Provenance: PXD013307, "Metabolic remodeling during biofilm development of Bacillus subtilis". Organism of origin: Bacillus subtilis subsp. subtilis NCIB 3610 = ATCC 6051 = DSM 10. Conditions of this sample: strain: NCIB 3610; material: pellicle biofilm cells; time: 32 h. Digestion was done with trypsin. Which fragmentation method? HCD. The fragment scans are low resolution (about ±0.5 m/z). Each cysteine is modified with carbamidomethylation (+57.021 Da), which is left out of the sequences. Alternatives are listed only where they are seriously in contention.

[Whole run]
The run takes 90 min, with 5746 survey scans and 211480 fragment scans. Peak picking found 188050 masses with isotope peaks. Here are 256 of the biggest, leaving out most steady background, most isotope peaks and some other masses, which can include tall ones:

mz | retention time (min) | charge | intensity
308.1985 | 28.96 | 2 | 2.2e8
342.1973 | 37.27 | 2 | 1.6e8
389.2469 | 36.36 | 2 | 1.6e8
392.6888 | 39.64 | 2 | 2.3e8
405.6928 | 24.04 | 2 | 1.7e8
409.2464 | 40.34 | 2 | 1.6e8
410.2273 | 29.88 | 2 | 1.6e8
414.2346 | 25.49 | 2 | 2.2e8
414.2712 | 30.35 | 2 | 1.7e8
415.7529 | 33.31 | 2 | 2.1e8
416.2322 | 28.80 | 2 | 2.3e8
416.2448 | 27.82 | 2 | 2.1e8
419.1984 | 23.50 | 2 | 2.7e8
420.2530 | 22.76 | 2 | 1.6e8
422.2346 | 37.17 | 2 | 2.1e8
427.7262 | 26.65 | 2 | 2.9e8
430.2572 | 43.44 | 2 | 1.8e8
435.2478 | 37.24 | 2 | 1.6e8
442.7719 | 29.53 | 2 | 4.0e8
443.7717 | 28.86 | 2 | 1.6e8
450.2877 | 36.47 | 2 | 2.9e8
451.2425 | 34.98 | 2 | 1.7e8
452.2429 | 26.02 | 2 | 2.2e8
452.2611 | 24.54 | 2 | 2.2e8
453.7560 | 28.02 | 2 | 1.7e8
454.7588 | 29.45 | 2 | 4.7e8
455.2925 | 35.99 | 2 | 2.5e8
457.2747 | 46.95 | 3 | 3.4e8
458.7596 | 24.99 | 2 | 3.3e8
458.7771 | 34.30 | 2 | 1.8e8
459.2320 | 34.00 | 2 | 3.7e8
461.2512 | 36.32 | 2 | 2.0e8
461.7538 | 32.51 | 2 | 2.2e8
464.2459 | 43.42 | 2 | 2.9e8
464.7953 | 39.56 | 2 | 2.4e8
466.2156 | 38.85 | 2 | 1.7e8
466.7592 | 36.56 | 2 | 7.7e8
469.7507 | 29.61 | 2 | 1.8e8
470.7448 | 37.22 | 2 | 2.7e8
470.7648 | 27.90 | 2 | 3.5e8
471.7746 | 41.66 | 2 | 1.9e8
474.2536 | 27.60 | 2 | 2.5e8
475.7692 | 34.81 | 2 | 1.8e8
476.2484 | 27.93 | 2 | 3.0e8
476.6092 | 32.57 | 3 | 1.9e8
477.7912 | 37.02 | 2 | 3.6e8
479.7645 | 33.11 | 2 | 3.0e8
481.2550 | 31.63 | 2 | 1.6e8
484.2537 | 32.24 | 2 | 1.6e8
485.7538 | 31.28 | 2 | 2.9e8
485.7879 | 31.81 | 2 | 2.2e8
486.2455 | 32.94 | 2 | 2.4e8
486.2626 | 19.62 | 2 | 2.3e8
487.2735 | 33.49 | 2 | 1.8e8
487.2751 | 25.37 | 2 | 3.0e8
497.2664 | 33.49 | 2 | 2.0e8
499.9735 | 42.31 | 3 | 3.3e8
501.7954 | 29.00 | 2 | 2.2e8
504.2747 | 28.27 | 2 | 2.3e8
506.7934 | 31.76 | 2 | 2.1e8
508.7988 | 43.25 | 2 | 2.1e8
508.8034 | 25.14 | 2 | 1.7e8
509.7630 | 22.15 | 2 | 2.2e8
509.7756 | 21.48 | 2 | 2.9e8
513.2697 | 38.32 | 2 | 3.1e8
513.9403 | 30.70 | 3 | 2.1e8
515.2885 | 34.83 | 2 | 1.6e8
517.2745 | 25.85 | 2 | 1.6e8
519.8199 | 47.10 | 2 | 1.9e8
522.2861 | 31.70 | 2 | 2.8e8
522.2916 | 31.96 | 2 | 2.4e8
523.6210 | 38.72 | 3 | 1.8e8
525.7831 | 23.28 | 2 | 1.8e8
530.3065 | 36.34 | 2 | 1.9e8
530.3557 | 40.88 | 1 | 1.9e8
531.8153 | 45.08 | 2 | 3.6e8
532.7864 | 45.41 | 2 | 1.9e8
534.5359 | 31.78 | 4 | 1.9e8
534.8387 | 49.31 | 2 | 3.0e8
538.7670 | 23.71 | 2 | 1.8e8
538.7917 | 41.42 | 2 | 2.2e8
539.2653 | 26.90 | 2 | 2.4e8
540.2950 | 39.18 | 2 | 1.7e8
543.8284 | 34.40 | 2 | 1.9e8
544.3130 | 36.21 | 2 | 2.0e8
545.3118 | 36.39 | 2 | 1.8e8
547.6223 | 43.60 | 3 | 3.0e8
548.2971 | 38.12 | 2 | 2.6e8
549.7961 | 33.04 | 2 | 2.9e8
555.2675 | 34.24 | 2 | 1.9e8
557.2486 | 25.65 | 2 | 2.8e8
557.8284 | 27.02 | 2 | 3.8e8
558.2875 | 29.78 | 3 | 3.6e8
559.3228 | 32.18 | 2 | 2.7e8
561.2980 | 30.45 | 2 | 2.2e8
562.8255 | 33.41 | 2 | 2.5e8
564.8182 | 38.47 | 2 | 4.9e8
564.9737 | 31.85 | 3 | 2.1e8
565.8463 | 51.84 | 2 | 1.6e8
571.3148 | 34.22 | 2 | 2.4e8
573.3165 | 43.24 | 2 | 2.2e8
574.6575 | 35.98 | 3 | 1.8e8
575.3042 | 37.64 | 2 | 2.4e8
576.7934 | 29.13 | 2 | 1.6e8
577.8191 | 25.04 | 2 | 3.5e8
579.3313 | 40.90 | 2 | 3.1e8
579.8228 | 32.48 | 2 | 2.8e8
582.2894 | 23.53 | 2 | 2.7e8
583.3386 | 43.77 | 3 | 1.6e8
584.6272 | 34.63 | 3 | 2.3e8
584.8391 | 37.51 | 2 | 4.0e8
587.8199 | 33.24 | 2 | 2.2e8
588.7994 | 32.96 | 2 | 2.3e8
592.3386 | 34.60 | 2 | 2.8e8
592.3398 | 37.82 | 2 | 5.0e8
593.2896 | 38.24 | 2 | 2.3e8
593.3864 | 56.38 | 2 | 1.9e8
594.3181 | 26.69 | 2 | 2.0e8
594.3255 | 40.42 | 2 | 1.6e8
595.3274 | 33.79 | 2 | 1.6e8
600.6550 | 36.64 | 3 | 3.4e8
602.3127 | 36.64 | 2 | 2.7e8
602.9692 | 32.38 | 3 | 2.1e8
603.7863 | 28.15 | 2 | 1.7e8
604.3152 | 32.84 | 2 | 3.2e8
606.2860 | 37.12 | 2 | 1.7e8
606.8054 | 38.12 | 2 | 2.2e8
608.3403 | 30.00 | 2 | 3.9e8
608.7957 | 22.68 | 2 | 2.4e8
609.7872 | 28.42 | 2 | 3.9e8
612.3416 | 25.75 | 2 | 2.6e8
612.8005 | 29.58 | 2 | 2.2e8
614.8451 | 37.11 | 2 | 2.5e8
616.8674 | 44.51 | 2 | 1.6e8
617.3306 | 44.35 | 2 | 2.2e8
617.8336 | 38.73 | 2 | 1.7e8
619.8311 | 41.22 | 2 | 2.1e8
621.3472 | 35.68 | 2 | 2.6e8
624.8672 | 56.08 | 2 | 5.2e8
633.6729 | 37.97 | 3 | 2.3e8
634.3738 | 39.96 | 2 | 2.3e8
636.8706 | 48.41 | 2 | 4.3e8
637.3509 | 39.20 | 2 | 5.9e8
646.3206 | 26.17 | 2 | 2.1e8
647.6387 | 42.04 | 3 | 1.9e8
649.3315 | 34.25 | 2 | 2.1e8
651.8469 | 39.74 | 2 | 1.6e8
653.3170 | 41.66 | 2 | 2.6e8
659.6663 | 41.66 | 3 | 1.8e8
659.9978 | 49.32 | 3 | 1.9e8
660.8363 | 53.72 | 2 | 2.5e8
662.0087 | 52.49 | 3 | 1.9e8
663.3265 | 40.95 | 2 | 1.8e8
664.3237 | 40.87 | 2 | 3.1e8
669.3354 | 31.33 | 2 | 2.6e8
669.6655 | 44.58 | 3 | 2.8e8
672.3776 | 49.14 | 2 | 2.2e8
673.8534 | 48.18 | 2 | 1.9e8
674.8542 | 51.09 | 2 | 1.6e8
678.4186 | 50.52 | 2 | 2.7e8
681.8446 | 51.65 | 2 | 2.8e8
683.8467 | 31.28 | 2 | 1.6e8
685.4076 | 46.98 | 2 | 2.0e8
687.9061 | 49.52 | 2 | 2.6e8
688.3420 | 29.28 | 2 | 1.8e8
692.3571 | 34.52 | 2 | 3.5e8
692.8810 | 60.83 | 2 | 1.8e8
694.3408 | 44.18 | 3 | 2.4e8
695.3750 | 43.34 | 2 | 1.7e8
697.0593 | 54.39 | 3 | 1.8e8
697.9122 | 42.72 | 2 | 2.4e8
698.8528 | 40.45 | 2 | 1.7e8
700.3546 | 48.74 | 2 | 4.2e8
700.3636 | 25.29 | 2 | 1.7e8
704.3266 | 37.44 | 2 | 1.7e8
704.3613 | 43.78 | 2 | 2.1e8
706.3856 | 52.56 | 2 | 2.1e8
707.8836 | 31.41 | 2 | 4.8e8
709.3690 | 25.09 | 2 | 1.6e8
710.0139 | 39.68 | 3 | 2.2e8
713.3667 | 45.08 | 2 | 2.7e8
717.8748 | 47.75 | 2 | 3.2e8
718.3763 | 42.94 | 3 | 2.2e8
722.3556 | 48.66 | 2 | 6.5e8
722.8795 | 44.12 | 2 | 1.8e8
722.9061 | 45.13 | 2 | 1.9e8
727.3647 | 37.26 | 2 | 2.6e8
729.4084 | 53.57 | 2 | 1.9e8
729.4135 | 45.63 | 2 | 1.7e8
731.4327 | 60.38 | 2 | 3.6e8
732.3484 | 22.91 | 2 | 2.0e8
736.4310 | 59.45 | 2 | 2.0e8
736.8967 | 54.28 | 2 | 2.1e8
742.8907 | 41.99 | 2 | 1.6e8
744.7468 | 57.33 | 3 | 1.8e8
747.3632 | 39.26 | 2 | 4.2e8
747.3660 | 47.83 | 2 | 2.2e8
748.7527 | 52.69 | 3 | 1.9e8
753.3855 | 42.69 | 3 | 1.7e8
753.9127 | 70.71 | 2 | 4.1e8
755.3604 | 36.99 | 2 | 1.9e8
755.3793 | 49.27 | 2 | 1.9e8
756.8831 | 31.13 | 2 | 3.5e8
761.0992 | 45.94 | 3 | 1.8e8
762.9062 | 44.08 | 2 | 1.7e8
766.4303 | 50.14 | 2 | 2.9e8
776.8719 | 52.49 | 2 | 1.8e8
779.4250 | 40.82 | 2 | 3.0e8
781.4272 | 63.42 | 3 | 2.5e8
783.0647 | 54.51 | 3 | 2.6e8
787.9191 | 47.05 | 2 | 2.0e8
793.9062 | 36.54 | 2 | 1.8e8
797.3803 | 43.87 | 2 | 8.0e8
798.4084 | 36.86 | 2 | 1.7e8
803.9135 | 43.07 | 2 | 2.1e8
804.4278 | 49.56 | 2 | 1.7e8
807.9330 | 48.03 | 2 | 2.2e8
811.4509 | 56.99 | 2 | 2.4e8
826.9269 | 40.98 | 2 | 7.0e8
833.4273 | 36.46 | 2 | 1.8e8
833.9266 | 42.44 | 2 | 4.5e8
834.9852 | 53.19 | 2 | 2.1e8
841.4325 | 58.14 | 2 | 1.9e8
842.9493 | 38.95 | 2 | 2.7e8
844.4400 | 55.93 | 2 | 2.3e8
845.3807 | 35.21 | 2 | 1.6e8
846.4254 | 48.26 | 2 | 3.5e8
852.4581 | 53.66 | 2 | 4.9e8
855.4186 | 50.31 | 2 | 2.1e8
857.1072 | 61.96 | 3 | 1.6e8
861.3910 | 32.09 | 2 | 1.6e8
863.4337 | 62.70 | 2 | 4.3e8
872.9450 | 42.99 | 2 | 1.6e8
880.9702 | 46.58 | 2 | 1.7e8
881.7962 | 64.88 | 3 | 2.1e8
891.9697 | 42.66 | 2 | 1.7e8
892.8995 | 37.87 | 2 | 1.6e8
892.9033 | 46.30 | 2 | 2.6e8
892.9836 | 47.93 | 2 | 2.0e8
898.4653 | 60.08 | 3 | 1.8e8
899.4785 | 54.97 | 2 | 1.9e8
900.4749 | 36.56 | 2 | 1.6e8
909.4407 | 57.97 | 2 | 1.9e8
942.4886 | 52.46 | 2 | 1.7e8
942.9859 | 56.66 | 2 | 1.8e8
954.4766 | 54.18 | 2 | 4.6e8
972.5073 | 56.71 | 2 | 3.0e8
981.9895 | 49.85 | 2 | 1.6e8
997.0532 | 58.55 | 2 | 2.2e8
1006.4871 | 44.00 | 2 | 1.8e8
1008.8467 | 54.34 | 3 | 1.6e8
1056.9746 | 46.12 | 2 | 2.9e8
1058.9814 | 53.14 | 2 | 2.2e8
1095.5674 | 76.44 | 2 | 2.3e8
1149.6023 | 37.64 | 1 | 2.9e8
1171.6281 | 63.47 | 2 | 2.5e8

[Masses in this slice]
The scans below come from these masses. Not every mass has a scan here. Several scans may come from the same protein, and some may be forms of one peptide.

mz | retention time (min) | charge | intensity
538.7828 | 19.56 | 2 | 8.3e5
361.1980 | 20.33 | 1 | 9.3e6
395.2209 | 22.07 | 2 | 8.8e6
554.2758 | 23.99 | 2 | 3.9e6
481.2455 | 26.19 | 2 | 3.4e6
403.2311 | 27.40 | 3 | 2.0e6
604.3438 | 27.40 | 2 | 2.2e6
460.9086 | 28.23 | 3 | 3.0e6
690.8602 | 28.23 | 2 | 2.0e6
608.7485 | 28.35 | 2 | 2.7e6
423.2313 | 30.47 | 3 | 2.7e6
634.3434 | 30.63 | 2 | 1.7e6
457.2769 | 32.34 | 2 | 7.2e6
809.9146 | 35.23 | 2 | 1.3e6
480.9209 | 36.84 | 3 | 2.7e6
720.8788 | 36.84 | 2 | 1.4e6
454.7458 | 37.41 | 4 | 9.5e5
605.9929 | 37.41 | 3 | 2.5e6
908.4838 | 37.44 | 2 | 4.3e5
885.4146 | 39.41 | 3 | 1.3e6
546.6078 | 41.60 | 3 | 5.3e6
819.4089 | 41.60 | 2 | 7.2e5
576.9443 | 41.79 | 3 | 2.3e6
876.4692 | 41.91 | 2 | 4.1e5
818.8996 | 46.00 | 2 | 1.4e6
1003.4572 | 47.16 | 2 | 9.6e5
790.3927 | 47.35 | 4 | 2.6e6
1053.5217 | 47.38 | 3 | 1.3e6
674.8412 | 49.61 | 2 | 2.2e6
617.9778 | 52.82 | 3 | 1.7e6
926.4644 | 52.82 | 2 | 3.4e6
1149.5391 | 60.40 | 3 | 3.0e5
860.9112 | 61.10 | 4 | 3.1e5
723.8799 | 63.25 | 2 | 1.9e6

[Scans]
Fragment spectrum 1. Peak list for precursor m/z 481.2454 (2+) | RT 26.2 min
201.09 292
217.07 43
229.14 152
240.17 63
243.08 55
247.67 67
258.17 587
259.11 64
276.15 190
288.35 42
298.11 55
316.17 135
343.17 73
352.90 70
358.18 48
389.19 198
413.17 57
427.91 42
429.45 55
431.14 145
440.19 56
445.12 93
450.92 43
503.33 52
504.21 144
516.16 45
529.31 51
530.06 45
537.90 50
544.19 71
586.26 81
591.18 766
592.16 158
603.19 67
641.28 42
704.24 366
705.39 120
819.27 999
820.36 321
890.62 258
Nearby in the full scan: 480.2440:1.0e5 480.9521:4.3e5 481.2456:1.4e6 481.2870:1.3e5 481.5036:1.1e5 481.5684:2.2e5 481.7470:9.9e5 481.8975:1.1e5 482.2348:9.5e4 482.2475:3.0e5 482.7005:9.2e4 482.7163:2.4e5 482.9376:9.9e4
Fragment ions: 240.17 -> b3-H2O; 258.17 -> b3; 276.15 -> y2; 343.17 -> a4; 389.19 -> y3; 440.19 -> b5-H2O; 504.21 -> y4; 591.18 -> y5; 592.16 -> y5 M+1; 704.24 -> y6; 705.39 -> y6 M+1; 819.27 -> y7; 820.36 -> y7 M+1; 890.62 -> y8
Top hit: AADISDLEK
Probability: 0.99

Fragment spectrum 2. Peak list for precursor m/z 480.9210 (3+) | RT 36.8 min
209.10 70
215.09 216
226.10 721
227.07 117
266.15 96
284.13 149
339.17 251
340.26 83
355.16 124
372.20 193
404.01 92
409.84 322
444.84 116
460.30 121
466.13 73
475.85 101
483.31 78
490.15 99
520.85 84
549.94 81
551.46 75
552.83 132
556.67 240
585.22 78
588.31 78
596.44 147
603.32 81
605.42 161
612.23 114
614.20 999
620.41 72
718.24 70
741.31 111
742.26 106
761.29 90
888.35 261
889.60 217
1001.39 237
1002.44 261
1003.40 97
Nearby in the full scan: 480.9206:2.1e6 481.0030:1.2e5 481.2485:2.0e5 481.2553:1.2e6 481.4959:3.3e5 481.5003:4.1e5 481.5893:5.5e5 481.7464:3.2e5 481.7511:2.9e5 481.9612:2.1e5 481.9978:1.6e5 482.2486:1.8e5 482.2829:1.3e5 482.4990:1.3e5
Fragment ions: 215.09 -> b2; 266.15 -> y2-H2O; 284.13 -> y2; 355.16 -> y3; 409.84 -> y10+++; 444.84 -> y7++; 466.13 -> y4-NH3; 483.31 -> y4; 612.23 -> y5; 614.20 -> y10++; 741.31 -> y6; 888.35 -> y7; 1001.39 -> y8
Top hit: TIPQLFEEQAHK
Probability: 0.99

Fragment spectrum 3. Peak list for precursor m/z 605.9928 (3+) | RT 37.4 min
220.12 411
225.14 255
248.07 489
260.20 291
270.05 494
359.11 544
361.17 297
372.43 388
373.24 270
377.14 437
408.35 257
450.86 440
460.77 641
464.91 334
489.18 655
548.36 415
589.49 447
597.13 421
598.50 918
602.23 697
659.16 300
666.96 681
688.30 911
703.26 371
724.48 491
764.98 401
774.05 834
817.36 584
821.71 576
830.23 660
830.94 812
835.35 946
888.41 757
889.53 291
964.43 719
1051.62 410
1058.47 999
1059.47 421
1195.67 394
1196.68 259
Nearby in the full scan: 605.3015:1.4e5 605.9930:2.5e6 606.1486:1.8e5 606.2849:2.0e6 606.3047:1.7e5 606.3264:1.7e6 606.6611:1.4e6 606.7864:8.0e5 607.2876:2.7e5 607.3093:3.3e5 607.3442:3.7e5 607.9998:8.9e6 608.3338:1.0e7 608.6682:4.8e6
Fragment ions: 270.05 -> b3; 361.17 -> y2; 408.35 -> b8++; 464.91 -> b9++; 489.18 -> y3; 598.50 -> y10++; 602.23 -> y4; 666.96 -> y11++; 703.26 -> y5; 724.48 -> y12++; 774.05 -> y13++; 817.36 -> y6; 830.23 -> y14++; 888.41 -> y7; 889.53 -> y7 M+1; 1058.47 -> y9; 1059.47 -> y9 M+1; 1195.67 -> y10; 1196.68 -> y10 M+1
Top hit: GVLVDHHGIANTLQWR
Probability: 0.99

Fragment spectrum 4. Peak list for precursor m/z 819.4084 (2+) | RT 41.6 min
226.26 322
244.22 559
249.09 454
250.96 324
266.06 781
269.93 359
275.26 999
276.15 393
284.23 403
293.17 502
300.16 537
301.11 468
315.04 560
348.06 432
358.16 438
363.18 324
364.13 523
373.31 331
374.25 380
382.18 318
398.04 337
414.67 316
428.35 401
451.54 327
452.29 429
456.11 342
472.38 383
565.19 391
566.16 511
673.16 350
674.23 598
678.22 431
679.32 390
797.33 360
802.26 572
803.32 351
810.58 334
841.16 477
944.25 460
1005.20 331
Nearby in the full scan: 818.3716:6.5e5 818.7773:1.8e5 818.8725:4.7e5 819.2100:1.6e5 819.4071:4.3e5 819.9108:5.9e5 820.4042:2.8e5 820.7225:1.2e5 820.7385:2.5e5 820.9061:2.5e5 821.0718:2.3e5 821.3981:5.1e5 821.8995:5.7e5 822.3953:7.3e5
Fragment ions: 266.06 -> b2; 293.17 -> y2; 452.29 -> b4; 565.19 -> b5; 678.22 -> b6; 797.33 -> y6; 810.58 -> prec-H2O++
Top hit: HQDALLYYVELHH
Probability: 0.99

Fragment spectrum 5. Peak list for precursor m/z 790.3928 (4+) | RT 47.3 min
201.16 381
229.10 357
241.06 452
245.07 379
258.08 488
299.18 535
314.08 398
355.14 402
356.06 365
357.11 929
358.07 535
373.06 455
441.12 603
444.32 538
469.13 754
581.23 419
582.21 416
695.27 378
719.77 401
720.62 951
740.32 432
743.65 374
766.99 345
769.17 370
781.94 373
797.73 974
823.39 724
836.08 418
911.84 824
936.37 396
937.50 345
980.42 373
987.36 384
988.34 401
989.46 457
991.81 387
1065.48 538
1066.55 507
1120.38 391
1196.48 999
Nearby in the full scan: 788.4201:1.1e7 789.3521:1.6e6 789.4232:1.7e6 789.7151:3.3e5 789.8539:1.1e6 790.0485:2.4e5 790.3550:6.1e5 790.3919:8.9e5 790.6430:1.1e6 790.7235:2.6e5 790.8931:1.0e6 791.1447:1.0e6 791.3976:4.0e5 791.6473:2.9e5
Fragment ions: 299.18 -> b3; 357.11 -> y3; 444.32 -> y4; 581.23 -> y5; 695.27 -> y6; 769.17 -> b7; 797.73 -> y20+++; 823.39 -> y7; 911.84 -> y15++; 936.37 -> y8; 980.42 -> y16++; 1065.48 -> y9
Top hit: AVQEDILSSEQHGYYPLYEIQNHSPLK
Probability: 0.90

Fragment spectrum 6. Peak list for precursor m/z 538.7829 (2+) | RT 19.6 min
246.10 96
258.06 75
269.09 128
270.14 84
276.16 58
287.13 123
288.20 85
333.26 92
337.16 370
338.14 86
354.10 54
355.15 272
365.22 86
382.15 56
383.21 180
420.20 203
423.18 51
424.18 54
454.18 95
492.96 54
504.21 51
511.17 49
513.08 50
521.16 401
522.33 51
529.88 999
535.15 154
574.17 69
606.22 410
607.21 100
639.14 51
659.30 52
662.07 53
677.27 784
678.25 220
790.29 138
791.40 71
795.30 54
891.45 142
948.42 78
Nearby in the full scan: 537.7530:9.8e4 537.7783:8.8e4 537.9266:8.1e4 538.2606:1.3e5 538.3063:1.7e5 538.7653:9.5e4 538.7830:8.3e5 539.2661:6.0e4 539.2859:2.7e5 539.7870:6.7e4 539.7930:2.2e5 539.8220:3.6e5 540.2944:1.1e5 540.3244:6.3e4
Fragment ions: 246.10 -> y2; 269.09 -> b3-H2O; 287.13 -> b3; 333.26 -> y3; 382.15 -> b4-H2O; 383.21 -> b4-NH3; 420.20 -> y4; 454.18 -> b5-NH3; 529.88 -> prec-H2O++; 535.15 -> y5; 606.22 -> y6; 607.21 -> y6 M+1; 639.14 -> b7-H2O; 659.30 -> y7-H2O; 677.27 -> y7; 678.25 -> y7 M+1; 790.29 -> y8; 791.40 -> y8 M+1; 891.45 -> y9; 948.42 -> y10
Top hit: QGTIAADSSVK
Probability: 0.99

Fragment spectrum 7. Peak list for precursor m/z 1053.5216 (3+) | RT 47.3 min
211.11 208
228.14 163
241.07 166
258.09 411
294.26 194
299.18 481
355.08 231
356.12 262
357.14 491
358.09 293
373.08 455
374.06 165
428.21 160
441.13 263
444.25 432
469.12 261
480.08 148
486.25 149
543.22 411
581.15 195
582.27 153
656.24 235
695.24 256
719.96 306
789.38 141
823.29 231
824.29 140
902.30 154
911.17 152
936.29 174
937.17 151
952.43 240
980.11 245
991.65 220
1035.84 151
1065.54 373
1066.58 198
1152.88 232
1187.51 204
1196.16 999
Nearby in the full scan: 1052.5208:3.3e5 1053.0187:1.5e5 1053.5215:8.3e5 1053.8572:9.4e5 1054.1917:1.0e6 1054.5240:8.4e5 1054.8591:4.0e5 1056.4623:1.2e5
Same neutral mass as scan 5, in a different charge state and at about the same time. Recurring here: that scan's y3, y4, y5, y6, y7, y8, y9 and y16++.
Fragment ions: 299.18 -> b3; 357.14 -> y3; 428.21 -> b4; 444.25 -> y4; 543.22 -> b5; 581.15 -> y5; 656.24 -> b6; 695.24 -> y6; 719.96 -> y12++; 823.29 -> y7; 824.29 -> y7 M+1; 911.17 -> y23+++ or y15++; 936.29 -> y8; 980.11 -> y16++; 1065.54 -> y9; 1066.58 -> y9 M+1
Top hit: AVQEDILSSEQHGYYPLYEIQNHSPLK
Probability: 0.99

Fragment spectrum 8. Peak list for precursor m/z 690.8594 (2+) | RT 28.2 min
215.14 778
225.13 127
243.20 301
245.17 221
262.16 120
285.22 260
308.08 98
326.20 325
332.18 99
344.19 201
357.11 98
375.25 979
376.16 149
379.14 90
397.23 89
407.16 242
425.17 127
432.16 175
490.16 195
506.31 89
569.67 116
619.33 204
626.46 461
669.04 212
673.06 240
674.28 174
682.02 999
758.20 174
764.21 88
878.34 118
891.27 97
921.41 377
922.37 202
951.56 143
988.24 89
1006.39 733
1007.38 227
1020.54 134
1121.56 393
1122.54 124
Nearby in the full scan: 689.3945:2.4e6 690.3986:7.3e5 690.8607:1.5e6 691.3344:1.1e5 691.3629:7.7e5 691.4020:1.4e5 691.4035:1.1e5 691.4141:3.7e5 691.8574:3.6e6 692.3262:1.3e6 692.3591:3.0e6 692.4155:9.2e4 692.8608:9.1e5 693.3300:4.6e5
Fragment ions: 215.14 -> a2; 225.13 -> b2-H2O; 243.20 -> b2; 245.17 -> y2-NH3; 262.16 -> y2; 326.20 -> b3-H2O; 344.19 -> b3; 375.25 -> y3; 376.16 -> y3 M+1; 425.17 -> b4-H2O; 490.16 -> y4; 619.33 -> y5; 626.46 -> y10++; 682.02 -> prec-H2O++; 921.41 -> y7-NH3; 922.37 -> y7-NH3 M+1; 1006.39 -> b8; 1007.38 -> b8 M+1; 1020.54 -> y8-NH3; 1121.56 -> y9-NH3; 1122.54 -> y9-NH3 M+1
Top hit: ELTVYREDISR
Probability: 0.99

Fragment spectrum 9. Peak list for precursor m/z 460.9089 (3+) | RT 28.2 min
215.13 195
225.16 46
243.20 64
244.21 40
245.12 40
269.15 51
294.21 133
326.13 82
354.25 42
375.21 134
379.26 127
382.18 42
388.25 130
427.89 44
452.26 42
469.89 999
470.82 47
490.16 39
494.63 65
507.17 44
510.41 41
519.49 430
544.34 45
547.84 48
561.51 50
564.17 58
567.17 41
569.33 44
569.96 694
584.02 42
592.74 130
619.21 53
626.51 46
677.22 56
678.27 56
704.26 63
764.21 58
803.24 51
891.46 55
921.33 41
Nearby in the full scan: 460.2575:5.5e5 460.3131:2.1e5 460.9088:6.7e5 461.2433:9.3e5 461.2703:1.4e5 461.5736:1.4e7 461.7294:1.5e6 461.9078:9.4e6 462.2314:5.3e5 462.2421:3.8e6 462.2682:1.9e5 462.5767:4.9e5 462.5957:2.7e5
Same neutral mass as scan 8, in a different charge state and at about the same time. Shared peaks include scan 8's b2, y3, y4, y5 and y10++.
Fragment ions: 215.13 -> a2; 225.16 -> b2-H2O; 243.20 -> b2; 326.13 -> b3-H2O; 375.21 -> y3; 379.26 -> y6-H2O++; 388.25 -> y6++; 469.89 -> y7++; 490.16 -> y4; 519.49 -> y8++; 569.96 -> y9++; 619.21 -> y5; 626.51 -> y10++; 891.46 -> b7
Top hit: ELTVYREDISR
Probability: 0.99

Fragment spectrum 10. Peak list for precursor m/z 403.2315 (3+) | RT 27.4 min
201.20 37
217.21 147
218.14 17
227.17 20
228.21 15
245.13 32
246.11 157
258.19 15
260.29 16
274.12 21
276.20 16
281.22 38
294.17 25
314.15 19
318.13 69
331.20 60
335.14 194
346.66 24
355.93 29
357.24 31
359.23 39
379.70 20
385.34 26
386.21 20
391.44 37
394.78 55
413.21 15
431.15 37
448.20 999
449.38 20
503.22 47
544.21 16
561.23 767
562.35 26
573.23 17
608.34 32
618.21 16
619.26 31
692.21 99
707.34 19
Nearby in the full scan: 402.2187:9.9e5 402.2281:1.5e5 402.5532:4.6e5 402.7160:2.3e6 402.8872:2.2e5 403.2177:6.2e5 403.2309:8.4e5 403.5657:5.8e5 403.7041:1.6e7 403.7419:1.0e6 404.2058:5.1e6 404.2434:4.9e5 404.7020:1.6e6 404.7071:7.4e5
Fragment ions: 318.13 -> b6++; 355.93 -> y6++; 391.44 -> y7++; 448.20 -> y8++
Top hit: ANQIAHALIEK
Probability: 0.95

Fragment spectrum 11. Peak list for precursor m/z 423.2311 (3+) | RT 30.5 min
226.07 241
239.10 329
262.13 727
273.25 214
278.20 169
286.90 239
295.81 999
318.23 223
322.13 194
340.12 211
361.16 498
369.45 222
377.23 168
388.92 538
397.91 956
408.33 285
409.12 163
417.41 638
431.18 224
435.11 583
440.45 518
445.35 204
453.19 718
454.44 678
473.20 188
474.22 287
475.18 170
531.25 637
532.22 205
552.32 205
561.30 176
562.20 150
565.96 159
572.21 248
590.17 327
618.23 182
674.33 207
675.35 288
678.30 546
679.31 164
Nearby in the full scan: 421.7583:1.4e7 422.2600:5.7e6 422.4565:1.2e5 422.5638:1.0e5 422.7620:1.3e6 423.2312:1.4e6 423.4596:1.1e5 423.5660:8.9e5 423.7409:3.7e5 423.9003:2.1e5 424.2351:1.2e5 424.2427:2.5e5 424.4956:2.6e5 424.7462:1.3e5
Fragment ions: 239.10 -> b2; 262.13 -> y2; 295.81 -> b5++; 322.13 -> b3-H2O; 340.12 -> b3; 361.16 -> y3; 369.45 -> b6++; 397.91 -> b7++; 408.33 -> y7++; 417.41 -> prec-H2O+++; 445.35 -> b8-H2O++; 453.19 -> b4; 454.44 -> b8++; 474.22 -> y4; 531.25 -> y5; 532.22 -> y5 M+1; 552.32 -> b10-H2O++; 561.30 -> b10++; 565.96 -> y10++; 572.21 -> b5-H2O; 590.17 -> b5; 678.30 -> y6; 679.31 -> y6 M+1
Top hit: HTTIHFGIVDK
Probability: 0.99

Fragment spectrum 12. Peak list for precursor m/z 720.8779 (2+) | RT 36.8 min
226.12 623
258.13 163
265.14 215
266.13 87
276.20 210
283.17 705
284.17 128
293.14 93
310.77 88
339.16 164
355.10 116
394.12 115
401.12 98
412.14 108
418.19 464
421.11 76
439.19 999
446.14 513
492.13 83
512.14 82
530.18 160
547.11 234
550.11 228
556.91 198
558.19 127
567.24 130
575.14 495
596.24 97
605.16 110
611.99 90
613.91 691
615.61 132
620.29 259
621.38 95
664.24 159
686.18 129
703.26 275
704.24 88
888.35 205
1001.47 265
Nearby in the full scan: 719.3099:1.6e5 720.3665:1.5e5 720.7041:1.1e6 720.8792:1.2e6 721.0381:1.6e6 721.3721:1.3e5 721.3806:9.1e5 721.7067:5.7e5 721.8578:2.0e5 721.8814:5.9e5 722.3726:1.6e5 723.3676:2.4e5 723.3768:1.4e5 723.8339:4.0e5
Same neutral mass as scan 2, at another charge and at about the same time. Recurring here: scan 2's y3, y7, y8 and y10++.
Fragment ions: 355.10 -> y3; 412.14 -> a4; 613.91 -> y10++; 888.35 -> y7; 1001.47 -> y8
Top hit: TIPQLFEEQAHK
Probability: 0.99

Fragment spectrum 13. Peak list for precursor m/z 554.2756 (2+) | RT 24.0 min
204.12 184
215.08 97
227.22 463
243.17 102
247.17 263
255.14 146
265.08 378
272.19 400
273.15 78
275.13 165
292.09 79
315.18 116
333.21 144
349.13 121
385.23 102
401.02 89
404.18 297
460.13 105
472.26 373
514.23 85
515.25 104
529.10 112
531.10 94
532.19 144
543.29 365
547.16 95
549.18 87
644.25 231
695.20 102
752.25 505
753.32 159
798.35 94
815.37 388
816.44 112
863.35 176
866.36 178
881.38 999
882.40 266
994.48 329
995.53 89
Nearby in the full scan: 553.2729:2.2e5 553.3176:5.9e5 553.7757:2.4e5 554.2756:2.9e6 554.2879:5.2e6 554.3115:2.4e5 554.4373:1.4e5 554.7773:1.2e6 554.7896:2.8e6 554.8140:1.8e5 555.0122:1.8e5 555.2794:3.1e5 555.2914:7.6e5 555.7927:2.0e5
Fragment ions: 255.14 -> y2-NH3; 265.08 -> a2; 272.19 -> y2; 275.13 -> b2-H2O; 385.23 -> y3; 472.26 -> y4; 543.29 -> y5; 547.16 -> b5-H2O; 644.25 -> y6; 798.35 -> y8-NH3; 815.37 -> y8; 816.44 -> y8 M+1
Top hit: EYGNTASIPR
Probability: 0.99

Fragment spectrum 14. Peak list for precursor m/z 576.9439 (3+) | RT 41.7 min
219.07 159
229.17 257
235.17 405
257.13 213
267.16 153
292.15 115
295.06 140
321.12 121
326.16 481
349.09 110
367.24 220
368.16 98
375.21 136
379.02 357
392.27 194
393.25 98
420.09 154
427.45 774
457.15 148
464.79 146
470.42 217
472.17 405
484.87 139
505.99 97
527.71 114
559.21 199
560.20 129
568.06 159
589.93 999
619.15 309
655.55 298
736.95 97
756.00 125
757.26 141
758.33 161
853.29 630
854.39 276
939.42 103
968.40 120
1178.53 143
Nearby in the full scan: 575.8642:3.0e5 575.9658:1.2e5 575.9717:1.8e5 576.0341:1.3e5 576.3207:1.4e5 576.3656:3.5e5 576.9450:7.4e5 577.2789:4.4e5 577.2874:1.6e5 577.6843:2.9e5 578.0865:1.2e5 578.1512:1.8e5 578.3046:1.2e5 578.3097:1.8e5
Fragment ions: 257.13 -> b4; 375.21 -> y3; 379.02 -> y6++; 420.09 -> b5; 427.45 -> y7++; 472.17 -> y4; 484.87 -> y8++; 589.93 -> y10++; 619.15 -> y5; 655.55 -> y11++; 736.95 -> y12++; 853.29 -> y7; 854.39 -> y7 M+1; 968.40 -> y8; 1178.53 -> y10
Top hit: AGGAYMPLDPHFPAER
Probability: 0.99

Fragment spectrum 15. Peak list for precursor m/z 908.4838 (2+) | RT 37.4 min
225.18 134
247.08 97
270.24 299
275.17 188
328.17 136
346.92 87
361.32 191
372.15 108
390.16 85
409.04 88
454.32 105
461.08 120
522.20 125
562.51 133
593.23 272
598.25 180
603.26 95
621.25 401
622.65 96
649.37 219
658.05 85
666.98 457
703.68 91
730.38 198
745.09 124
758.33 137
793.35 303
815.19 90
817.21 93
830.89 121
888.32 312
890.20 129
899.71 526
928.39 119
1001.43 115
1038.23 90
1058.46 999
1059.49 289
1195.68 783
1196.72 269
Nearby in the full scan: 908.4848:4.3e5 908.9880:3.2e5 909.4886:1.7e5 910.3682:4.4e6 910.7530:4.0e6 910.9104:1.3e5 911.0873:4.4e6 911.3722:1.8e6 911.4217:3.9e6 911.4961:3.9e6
Same neutral mass as scan 3, at another charge and at about the same time. The peaks in common include scan 3's b3, y2, y6, y7, y9, y10, y10++ and y11++.
Fragment ions: 270.24 -> b3; 361.32 -> y2; 593.23 -> a6; 598.25 -> y10++; 603.26 -> b6-H2O; 621.25 -> b6; 666.98 -> y11++; 730.38 -> a7; 758.33 -> b7; 815.19 -> b8; 817.21 -> y6; 888.32 -> y7; 899.71 -> prec-H2O++; 928.39 -> b9; 1001.43 -> y8; 1058.46 -> y9; 1059.49 -> y9 M+1; 1195.68 -> y10; 1196.72 -> y10 M+1
Top hit: GVLVDHHGIANTLQWR
Probability: 0.99

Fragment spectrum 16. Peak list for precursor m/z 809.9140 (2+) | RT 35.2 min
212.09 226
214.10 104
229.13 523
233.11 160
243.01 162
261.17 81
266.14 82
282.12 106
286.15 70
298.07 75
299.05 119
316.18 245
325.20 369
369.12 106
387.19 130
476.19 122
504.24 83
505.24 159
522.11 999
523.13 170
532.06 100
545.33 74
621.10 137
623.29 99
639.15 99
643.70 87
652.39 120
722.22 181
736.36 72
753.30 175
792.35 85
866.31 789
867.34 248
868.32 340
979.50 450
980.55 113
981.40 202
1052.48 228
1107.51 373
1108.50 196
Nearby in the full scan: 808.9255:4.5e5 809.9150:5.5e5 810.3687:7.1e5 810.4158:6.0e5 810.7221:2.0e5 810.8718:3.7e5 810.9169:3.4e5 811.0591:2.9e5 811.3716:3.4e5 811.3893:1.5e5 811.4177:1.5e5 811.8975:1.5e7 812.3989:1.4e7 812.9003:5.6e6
Fragment ions: 212.09 -> b2-NH3; 229.13 -> b2; 298.07 -> b3-H2O; 299.05 -> b3-NH3; 316.18 -> b3; 504.24 -> y4-H2O; 505.24 -> y4-NH3; 522.11 -> y4; 523.13 -> y4 M+1; 545.33 -> y10-H2O++; 621.10 -> y5; 623.29 -> b6-NH3; 652.39 -> y12++; 722.22 -> y6; 736.36 -> b7-NH3; 753.30 -> b7; 792.35 -> b8-H2O or y7-NH3; 866.31 -> y8; 867.34 -> y8 M+1; 979.50 -> y9; 980.55 -> y9 M+1; 981.40 -> b10-NH3; 1107.51 -> y10; 1108.50 -> y10 M+1
Top hit: NNSPVQLGSTVPYSR
Probability: 0.99

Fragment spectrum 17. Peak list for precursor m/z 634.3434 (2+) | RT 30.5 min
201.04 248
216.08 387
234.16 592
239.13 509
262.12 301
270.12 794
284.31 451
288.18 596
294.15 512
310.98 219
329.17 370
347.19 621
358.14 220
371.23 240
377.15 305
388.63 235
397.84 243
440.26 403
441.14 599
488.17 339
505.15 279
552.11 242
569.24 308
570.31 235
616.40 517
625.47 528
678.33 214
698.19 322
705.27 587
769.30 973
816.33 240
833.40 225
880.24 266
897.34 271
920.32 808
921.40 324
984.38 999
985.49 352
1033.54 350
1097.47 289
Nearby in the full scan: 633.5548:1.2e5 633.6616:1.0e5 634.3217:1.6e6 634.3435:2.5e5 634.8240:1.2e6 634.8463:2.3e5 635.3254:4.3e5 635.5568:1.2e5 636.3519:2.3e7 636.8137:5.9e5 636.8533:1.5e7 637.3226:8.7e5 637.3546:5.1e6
The same neutral mass as scan 11, at another charge and at about the same time. Shared peaks include that scan's b2, b7++, y2 and y6.
Fragment ions: 239.13 -> b2; 262.12 -> y2; 397.84 -> b7++; 625.47 -> prec-H2O++; 678.33 -> y6
Top hit: HTTIHFGIVDK
Probability: 0.90

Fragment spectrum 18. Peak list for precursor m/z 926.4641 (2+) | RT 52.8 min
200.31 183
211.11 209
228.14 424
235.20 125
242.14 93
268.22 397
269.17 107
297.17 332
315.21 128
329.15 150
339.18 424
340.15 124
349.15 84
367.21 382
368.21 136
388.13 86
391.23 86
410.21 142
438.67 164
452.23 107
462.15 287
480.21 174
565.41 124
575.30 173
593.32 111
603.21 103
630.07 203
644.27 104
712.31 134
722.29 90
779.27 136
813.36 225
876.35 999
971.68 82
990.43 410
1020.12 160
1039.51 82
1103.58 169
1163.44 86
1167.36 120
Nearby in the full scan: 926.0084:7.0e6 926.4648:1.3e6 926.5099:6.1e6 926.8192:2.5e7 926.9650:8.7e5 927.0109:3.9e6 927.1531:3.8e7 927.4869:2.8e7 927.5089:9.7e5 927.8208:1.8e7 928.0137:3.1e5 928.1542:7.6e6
Fragment ions: 410.21 -> b4-H2O; 712.31 -> y6; 813.36 -> b7; 1039.51 -> y9; 1167.36 -> y10
Top hit: LADQEQQTLIDAFMTK
Probability: 0.60
Could also be: anything else 0.40

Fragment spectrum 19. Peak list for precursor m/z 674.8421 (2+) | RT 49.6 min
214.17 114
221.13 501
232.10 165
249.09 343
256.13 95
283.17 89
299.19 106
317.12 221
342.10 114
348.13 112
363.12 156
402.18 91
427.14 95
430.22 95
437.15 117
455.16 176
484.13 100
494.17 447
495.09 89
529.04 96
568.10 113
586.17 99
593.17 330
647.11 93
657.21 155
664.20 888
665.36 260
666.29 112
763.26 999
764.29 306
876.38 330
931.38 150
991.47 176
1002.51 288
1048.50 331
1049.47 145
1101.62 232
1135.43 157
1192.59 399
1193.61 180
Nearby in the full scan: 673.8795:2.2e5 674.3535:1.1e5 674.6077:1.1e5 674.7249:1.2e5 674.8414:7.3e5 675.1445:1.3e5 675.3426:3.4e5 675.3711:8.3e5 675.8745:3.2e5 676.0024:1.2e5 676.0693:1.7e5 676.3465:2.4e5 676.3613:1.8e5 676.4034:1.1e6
Fragment ions: 214.17 -> b3 or y2-H2O; 232.10 -> y2; 283.17 -> b4-H2O; 363.12 -> y3; 455.16 -> b6-H2O; 494.17 -> y4; 495.09 -> y4 M+1; 568.10 -> b7-H2O or y11++; 586.17 -> b7; 593.17 -> y5; 664.20 -> y6; 665.36 -> y6 M+1; 763.26 -> y7; 764.29 -> y7 M+1; 876.38 -> y8; 991.47 -> y9; 1048.50 -> y10; 1049.47 -> y10 M+1; 1135.43 -> y11; 1192.59 -> y12; 1193.61 -> y12 M+1
Top hit: GVGSGDIVAVMMGR
Probability: 0.99

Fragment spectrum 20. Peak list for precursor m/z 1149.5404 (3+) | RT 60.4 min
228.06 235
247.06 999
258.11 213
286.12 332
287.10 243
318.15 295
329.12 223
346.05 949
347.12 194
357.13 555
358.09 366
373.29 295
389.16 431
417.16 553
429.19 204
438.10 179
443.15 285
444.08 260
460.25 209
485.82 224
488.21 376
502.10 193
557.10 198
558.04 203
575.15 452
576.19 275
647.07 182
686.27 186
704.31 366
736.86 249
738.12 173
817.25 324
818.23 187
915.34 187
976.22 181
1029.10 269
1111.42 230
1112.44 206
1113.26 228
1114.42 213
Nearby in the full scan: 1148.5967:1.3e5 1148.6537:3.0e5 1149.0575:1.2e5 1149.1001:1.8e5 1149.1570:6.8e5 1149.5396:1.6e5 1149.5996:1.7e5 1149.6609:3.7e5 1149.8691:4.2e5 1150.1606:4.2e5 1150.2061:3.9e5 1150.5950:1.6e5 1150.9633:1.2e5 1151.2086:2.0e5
Fragment ions: 247.06 -> b2; 258.11 -> y2-NH3; 318.15 -> a3; 346.05 -> b3; 417.16 -> b4; 438.10 -> y3; 488.21 -> b5; 557.10 -> b6-H2O or y4-H2O; 575.15 -> y4 or b6; 686.27 -> y5-H2O or b7-NH3; 704.31 -> y5; 817.25 -> y6; 818.23 -> y6 M+1; 1111.42 -> y8; 1112.44 -> y8 M+1; 1113.26 -> y20++
Top hit: MDVAASQAFTAEAVNIGEGISSADMYIEHYQK
Probability: 0.90

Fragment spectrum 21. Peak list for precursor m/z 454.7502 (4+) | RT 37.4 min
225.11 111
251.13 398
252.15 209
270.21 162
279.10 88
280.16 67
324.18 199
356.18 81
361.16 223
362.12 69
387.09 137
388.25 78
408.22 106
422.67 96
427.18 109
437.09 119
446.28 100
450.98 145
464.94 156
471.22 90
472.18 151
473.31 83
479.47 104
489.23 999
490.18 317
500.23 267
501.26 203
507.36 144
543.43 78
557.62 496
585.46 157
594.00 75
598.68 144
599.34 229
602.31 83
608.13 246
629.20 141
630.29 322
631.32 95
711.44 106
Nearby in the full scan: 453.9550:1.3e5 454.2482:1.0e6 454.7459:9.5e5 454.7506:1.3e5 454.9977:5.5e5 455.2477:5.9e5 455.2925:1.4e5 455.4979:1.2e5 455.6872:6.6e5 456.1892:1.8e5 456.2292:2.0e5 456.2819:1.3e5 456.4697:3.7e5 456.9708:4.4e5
Same neutral mass as scan 3, at another charge and at about the same time. Shared peaks include that scan's b3, b8++, b9++, y2, y3 and y4.
Fragment ions: 270.21 -> b3; 361.16 -> y2; 362.12 -> y2 M+1; 408.22 -> b8++; 464.94 -> b9++; 471.22 -> y3-H2O; 472.18 -> y3-NH3; 489.23 -> y3; 490.18 -> y3 M+1; 500.23 -> b10++; 557.62 -> b11++; 598.68 -> y10++ or b12-H2O++; 602.31 -> y4; 608.13 -> b12++
Top hit: GVLVDHHGIANTLQWR
Probability: 0.90

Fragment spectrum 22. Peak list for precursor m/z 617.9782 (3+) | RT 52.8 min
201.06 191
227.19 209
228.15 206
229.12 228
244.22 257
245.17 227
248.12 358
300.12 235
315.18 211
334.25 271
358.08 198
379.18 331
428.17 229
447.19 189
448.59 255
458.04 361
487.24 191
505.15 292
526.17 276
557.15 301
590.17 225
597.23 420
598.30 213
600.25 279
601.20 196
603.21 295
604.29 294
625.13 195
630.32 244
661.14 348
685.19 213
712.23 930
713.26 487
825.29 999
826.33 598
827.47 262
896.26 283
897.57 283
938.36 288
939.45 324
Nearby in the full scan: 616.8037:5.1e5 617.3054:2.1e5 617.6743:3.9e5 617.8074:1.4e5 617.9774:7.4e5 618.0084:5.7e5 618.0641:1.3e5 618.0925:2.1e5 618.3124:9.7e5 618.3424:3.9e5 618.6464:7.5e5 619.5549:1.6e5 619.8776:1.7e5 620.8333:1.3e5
Fragment ions: 248.12 -> y2; 300.12 -> b3; 379.18 -> y3; 428.17 -> b4; 448.59 -> b8-H2O++; 458.04 -> b8++; 505.15 -> b9-H2O++; 526.17 -> y4; 557.15 -> b5; 597.23 -> y5; 598.30 -> y5 M+1; 685.19 -> b6; 712.23 -> y6; 713.26 -> y6 M+1; 825.29 -> y7; 826.33 -> y7 M+1; 938.36 -> y8
Top hit: LADQEQQTLIDAFMTK
Probability: 0.99

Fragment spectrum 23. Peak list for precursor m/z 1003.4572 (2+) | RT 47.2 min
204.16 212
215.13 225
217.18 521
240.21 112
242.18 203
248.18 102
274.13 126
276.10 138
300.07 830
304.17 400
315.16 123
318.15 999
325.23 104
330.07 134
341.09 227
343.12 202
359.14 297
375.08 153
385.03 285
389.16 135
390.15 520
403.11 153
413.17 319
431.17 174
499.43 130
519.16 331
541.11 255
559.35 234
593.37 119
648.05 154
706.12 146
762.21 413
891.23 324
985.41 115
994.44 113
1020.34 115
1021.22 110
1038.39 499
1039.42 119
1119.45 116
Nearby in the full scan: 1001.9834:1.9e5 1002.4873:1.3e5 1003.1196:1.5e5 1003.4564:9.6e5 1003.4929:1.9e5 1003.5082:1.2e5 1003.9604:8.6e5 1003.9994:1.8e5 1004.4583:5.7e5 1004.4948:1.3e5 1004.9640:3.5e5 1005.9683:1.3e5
Fragment ions: 204.16 -> y2; 217.18 -> b2; 300.07 -> b3-H2O; 315.16 -> y3-H2O; 318.15 -> b3; 390.15 -> y4; 403.11 -> a4; 413.17 -> b4-H2O; 431.17 -> b4; 519.16 -> y5; 541.11 -> b5-H2O; 559.35 -> b5; 648.05 -> y6; 706.12 -> b6; 762.21 -> y7; 891.23 -> y8; 994.44 -> prec-H2O++; 1020.34 -> y9-H2O; 1038.39 -> y9; 1039.42 -> y9 M+1
Top hit: TDTIQFVYFENEEGEGK
Probability: 0.99

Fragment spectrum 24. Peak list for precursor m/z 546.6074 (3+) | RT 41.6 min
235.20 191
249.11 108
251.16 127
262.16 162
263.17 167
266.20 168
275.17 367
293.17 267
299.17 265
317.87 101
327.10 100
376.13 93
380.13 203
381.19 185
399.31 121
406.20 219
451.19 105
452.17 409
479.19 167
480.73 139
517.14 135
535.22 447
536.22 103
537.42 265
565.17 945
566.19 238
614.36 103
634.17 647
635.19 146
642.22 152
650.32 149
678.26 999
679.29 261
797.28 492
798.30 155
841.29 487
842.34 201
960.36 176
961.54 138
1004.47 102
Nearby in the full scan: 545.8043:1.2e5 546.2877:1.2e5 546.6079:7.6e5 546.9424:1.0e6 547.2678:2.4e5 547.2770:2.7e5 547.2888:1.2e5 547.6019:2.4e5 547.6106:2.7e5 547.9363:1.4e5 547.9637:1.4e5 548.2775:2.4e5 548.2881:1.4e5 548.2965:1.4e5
The same neutral mass as scan 4, at another charge and at about the same time. Shared peaks include that scan's b2, b4, b5, b6, y2 and y6.
Fragment ions: 249.11 -> b2-NH3; 266.20 -> b2; 293.17 -> y2; 317.87 -> y5++; 399.31 -> y6++; 406.20 -> y3; 452.17 -> b4; 480.73 -> y7++; 517.14 -> y4-H2O; 535.22 -> y4; 536.22 -> y4 M+1; 537.42 -> y8++; 565.17 -> b5; 566.19 -> b5 M+1; 634.17 -> y5; 635.19 -> y5 M+1; 678.26 -> b6; 679.29 -> b6 M+1; 797.28 -> y6; 798.30 -> y6 M+1; 841.29 -> b7; 842.34 -> b7 M+1; 960.36 -> y7; 1004.47 -> b8
Top hit: HQDALLYYVELHH
Probability: 0.99

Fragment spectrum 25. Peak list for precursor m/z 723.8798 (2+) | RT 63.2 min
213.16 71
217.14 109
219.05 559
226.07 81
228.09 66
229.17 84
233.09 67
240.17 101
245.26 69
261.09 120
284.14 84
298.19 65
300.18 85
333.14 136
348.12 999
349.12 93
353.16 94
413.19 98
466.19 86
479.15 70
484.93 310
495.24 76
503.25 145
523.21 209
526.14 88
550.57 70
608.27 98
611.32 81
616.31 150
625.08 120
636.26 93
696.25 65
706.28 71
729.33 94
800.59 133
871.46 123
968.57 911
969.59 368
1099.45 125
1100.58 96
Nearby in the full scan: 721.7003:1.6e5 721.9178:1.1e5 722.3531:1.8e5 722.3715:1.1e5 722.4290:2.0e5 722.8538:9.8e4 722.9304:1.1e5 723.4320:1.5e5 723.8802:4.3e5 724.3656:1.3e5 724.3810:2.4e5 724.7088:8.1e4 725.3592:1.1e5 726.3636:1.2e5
Fragment ions: 219.05 -> b2; 333.14 -> y2; 348.12 -> b3; 479.15 -> b4; 484.93 -> y9++; 503.25 -> y4; 550.57 -> y10++; 616.31 -> y5; 729.33 -> y6; 800.59 -> y7; 871.46 -> y8; 968.57 -> y9; 969.59 -> y9 M+1; 1099.45 -> y10; 1100.58 -> y10 M+1
Top hit: SMEMPAALLGIWK
Probability: 0.99

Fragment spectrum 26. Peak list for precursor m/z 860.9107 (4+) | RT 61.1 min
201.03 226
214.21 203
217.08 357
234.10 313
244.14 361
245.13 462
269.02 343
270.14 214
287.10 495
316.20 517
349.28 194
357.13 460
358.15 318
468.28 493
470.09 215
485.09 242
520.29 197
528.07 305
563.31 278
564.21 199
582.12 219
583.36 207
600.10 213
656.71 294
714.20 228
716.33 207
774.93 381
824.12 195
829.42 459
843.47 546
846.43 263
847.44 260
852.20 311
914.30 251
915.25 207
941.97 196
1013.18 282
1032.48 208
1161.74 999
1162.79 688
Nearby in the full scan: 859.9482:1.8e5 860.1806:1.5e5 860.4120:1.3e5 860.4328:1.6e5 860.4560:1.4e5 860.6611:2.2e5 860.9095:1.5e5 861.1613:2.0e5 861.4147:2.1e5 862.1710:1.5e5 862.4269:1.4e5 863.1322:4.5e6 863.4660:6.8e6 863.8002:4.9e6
Fragment ions: 217.08 -> y2-NH3; 234.10 -> y2; 287.10 -> b3; 468.28 -> y4; 714.20 -> y6; 774.93 -> y20+++; 829.42 -> y21+++; 914.30 -> y8; 1013.18 -> y17++; 1161.74 -> y20++
Top hit: AQSAQIQDIYPLSHMQEGMLFHSLMDFSSK with an M+1 precursor
Probability: 0.70
Could also be: AQSAQ[Deamidated]IQDIYPLSHMQEGMLFHSLMDFSSK 0.15; anything else 0.15

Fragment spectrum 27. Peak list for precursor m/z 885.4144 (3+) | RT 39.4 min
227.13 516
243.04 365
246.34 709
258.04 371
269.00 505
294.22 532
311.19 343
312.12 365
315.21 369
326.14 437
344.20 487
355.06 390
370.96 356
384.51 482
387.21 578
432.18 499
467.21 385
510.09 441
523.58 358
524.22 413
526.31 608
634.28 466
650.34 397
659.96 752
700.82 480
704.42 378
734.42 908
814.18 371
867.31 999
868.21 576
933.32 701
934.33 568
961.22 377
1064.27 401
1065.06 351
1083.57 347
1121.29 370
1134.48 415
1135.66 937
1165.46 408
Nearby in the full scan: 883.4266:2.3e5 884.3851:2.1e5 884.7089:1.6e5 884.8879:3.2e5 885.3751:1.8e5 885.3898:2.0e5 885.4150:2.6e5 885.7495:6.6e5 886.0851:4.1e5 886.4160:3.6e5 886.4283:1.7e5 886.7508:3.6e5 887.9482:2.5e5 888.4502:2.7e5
Fragment ions: 387.21 -> b3; 467.21 -> b8++; 524.22 -> y4; 704.42 -> b12++; 734.42 -> y6; 933.32 -> b8; 961.22 -> b17++; 1134.48 -> y10; 1165.46 -> b10
Top hit: RDDSTTQEMTQNISSPEPITFEK
Probability: 0.90

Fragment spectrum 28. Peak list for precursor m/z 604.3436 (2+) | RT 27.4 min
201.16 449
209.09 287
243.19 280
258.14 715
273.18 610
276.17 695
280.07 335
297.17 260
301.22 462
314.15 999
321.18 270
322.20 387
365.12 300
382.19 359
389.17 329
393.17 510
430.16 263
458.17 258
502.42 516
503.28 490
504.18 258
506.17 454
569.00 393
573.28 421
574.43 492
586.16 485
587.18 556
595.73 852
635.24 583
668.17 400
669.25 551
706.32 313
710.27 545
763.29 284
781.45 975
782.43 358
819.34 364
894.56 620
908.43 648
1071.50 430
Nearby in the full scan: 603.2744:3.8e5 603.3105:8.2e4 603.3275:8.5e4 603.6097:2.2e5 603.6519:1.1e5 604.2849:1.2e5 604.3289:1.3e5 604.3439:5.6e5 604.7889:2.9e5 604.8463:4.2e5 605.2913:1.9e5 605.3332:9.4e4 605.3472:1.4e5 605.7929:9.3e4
Fragment ions: 276.17 -> y2; 297.17 -> b3-NH3; 314.15 -> b3; 389.17 -> y3; 502.42 -> y4; 569.00 -> y10++; 573.28 -> y5; 595.73 -> prec-H2O++; 635.24 -> b6; 706.32 -> b7; 710.27 -> y6; 781.45 -> y7; 782.43 -> y7 M+1; 819.34 -> b8; 894.56 -> y8
Top hit: ANQIAHALIEK
Probability: 0.99

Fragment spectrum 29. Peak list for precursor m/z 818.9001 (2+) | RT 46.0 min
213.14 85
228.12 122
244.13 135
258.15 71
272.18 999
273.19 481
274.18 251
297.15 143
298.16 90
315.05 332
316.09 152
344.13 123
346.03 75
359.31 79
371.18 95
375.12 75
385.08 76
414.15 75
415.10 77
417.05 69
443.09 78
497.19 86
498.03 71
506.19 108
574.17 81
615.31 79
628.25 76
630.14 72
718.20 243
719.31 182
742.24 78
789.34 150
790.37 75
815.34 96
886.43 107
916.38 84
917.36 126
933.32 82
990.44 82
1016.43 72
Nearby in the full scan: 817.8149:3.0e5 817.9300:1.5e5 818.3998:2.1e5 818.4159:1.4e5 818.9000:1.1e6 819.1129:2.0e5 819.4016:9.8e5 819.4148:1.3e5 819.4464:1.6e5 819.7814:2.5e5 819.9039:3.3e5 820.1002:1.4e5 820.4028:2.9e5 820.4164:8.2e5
Fragment ions: 258.15 -> y2-H2O; 297.15 -> b3-H2O; 315.05 -> b3; 375.12 -> y3; 414.15 -> b4; 506.19 -> y4; 630.14 -> b6-H2O; 718.20 -> y6; 789.34 -> y7; 790.37 -> y7 M+1; 1016.43 -> b10
Top hit: ADQVSFSLAPDMVEK
Probability: 0.99

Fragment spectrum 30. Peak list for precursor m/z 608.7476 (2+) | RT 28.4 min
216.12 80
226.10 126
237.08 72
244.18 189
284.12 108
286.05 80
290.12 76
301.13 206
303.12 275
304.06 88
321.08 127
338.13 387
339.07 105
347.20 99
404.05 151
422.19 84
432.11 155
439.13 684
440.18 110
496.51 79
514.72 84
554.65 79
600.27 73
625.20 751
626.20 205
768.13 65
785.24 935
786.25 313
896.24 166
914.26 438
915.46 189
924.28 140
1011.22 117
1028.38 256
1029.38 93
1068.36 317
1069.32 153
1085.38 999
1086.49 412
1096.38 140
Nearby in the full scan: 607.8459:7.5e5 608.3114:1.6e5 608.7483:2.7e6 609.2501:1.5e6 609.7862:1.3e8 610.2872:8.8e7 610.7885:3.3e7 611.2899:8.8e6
Fragment ions: 286.05 -> b3-NH3; 303.12 -> b3; 321.08 -> y2-NH3; 338.13 -> y2; 404.05 -> a4; 422.19 -> y3-NH3; 432.11 -> b4; 439.13 -> y3; 440.18 -> y3 M+1; 514.72 -> y7++; 625.20 -> y4; 626.20 -> y4 M+1; 768.13 -> y5-NH3; 785.24 -> y5; 786.25 -> y5 M+1; 896.24 -> y6-H2O; 914.26 -> y6; 915.46 -> y6 M+1; 1028.38 -> y7; 1029.38 -> y7 M+1; 1068.36 -> y8-NH3; 1069.32 -> y8-NH3 M+1; 1085.38 -> y8; 1086.49 -> y8 M+1
Top hit: MGNECWTYR
Probability: 0.99

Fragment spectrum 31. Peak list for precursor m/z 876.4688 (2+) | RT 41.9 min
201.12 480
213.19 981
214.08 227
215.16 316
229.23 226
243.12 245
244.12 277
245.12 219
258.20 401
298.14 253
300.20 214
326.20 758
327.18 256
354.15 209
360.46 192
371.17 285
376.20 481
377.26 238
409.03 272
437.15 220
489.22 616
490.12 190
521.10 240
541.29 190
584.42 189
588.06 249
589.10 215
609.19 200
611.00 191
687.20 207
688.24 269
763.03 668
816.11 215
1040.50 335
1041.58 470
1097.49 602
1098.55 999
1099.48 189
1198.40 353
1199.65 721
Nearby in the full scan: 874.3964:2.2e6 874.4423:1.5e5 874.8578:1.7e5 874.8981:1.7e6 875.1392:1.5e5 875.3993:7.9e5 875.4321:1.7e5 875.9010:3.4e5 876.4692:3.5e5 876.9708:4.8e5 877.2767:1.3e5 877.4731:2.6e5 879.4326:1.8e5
Fragment ions: 201.12 -> a2; 229.23 -> b2; 298.14 -> a3; 326.20 -> b3; 376.20 -> y3; 489.22 -> y4; 490.12 -> y4 M+1; 521.10 -> y9++; 588.06 -> y5; 687.20 -> y6; 1040.50 -> y9; 1097.49 -> y10; 1198.40 -> y11
Top hit: EVPDLTGPQQVVLSNR
Probability: 0.99

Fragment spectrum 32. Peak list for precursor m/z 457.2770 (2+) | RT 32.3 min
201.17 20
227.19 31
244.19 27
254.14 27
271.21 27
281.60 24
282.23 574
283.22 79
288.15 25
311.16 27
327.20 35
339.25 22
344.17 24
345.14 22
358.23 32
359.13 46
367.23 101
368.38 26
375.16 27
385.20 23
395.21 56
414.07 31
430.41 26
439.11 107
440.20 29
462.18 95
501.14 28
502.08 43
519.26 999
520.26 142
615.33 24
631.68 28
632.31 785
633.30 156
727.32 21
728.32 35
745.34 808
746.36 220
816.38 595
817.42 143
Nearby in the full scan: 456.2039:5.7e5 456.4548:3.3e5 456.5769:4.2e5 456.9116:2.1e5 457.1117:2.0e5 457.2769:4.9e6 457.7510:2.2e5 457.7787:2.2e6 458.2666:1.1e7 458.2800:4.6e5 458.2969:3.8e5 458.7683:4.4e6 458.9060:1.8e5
Fragment ions: 254.14 -> a3; 271.21 -> y2-NH3; 282.23 -> b3; 288.15 -> y2; 358.23 -> y3-NH3; 367.23 -> a4; 375.16 -> y3; 395.21 -> b4; 462.18 -> y4; 501.14 -> y5-H2O; 519.26 -> y5; 520.26 -> y5 M+1; 615.33 -> y6-NH3; 632.31 -> y6; 633.30 -> y6 M+1; 727.32 -> y7-H2O; 728.32 -> y7-NH3; 745.34 -> y7; 746.36 -> y7 M+1; 816.38 -> y8; 817.42 -> y8 M+1
Top hit: PALIGSSIR
Probability: 0.99

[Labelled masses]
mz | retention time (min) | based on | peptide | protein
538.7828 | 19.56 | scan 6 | QGTIAADSSVK | ygaN
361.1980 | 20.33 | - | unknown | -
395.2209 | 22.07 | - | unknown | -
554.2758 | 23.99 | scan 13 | EYGNTASIPR | ppsB
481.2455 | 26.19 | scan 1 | AADISDLEK | ygaN
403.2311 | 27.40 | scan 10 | ANQIAHALIEK | ppsB
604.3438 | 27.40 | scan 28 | ANQIAHALIEK | ppsB
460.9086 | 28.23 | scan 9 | ELTVYREDISR | ppsB
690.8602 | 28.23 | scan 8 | ELTVYREDISR | ppsB
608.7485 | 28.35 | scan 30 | MGNECWTYR | ppsB
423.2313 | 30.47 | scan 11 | HTTIHFGIVDK | ygaN
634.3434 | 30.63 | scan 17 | HTTIHFGIVDK | ygaN
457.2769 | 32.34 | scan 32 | PALIGSSIR | ygaN
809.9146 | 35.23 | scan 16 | NNSPVQLGSTVPYSR | ppsB
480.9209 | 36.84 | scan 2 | TIPQLFEEQAHK | ppsB
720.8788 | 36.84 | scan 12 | TIPQLFEEQAHK | ppsB
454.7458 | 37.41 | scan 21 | GVLVDHHGIANTLQWR | ppsB
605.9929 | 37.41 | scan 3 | GVLVDHHGIANTLQWR | ppsB
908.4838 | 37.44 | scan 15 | GVLVDHHGIANTLQWR | ppsB
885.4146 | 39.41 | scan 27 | RDDSTTQEMTQNISSPEPITFEK | ygaN
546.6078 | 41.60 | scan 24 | HQDALLYYVELHH | ygaN
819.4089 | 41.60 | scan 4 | HQDALLYYVELHH | ygaN
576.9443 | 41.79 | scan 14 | AGGAYMPLDPHFPAER | ppsB
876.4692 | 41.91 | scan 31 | EVPDLTGPQQVVLSNR | ppsB
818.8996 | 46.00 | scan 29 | ADQVSFSLAPDMVEK | ppsB
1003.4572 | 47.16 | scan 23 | TDTIQFVYFENEEGEGK | ygaN
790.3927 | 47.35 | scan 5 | AVQEDILSSEQHGYYPLYEIQNHSPLK | ppsB
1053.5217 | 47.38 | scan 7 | AVQEDILSSEQHGYYPLYEIQNHSPLK | ppsB
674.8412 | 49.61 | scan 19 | GVGSGDIVAVMMGR | ppsB
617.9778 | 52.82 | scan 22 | LADQEQQTLIDAFMTK | ppsB
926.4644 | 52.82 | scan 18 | LADQEQQTLIDAFMTK (uncertain) | ppsB, if the peptide is right
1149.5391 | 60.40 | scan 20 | MDVAASQAFTAEAVNIGEGISSADMYIEHYQK | ygaN
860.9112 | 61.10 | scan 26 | AQSAQIQDIYPLSHMQEGMLFHSLMDFSSK with an M+1 precursor (uncertain) | ppsB
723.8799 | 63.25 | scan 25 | SMEMPAALLGIWK | ppsB

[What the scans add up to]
- Scans 1, 4, 6, 11, 17, 20, 23, 24, 27 and 32: 8 peptides of Uncharacterized protein YgaN (ygaN, P97028). These scans cover residues 15-23, 26-57, 76-92, 95-148 and 166-178 of its 178 residues.
- Scans 2, 3, 5, 7, 8, 9, 10, 12, 13, 14, 15, 16, 19, 21, 22, 25, 26, 28, 29, 30 and 31: 15 peptides of Plipastatin synthase subunit B (ppsB, P39846). These scans cover residues 2-31, 71-113, 171-185, 208-217, 229-243, 321-347, 470-481, 490-498, 504-557 and 624-639 of its 2560 residues. Scan 18 may belong here too.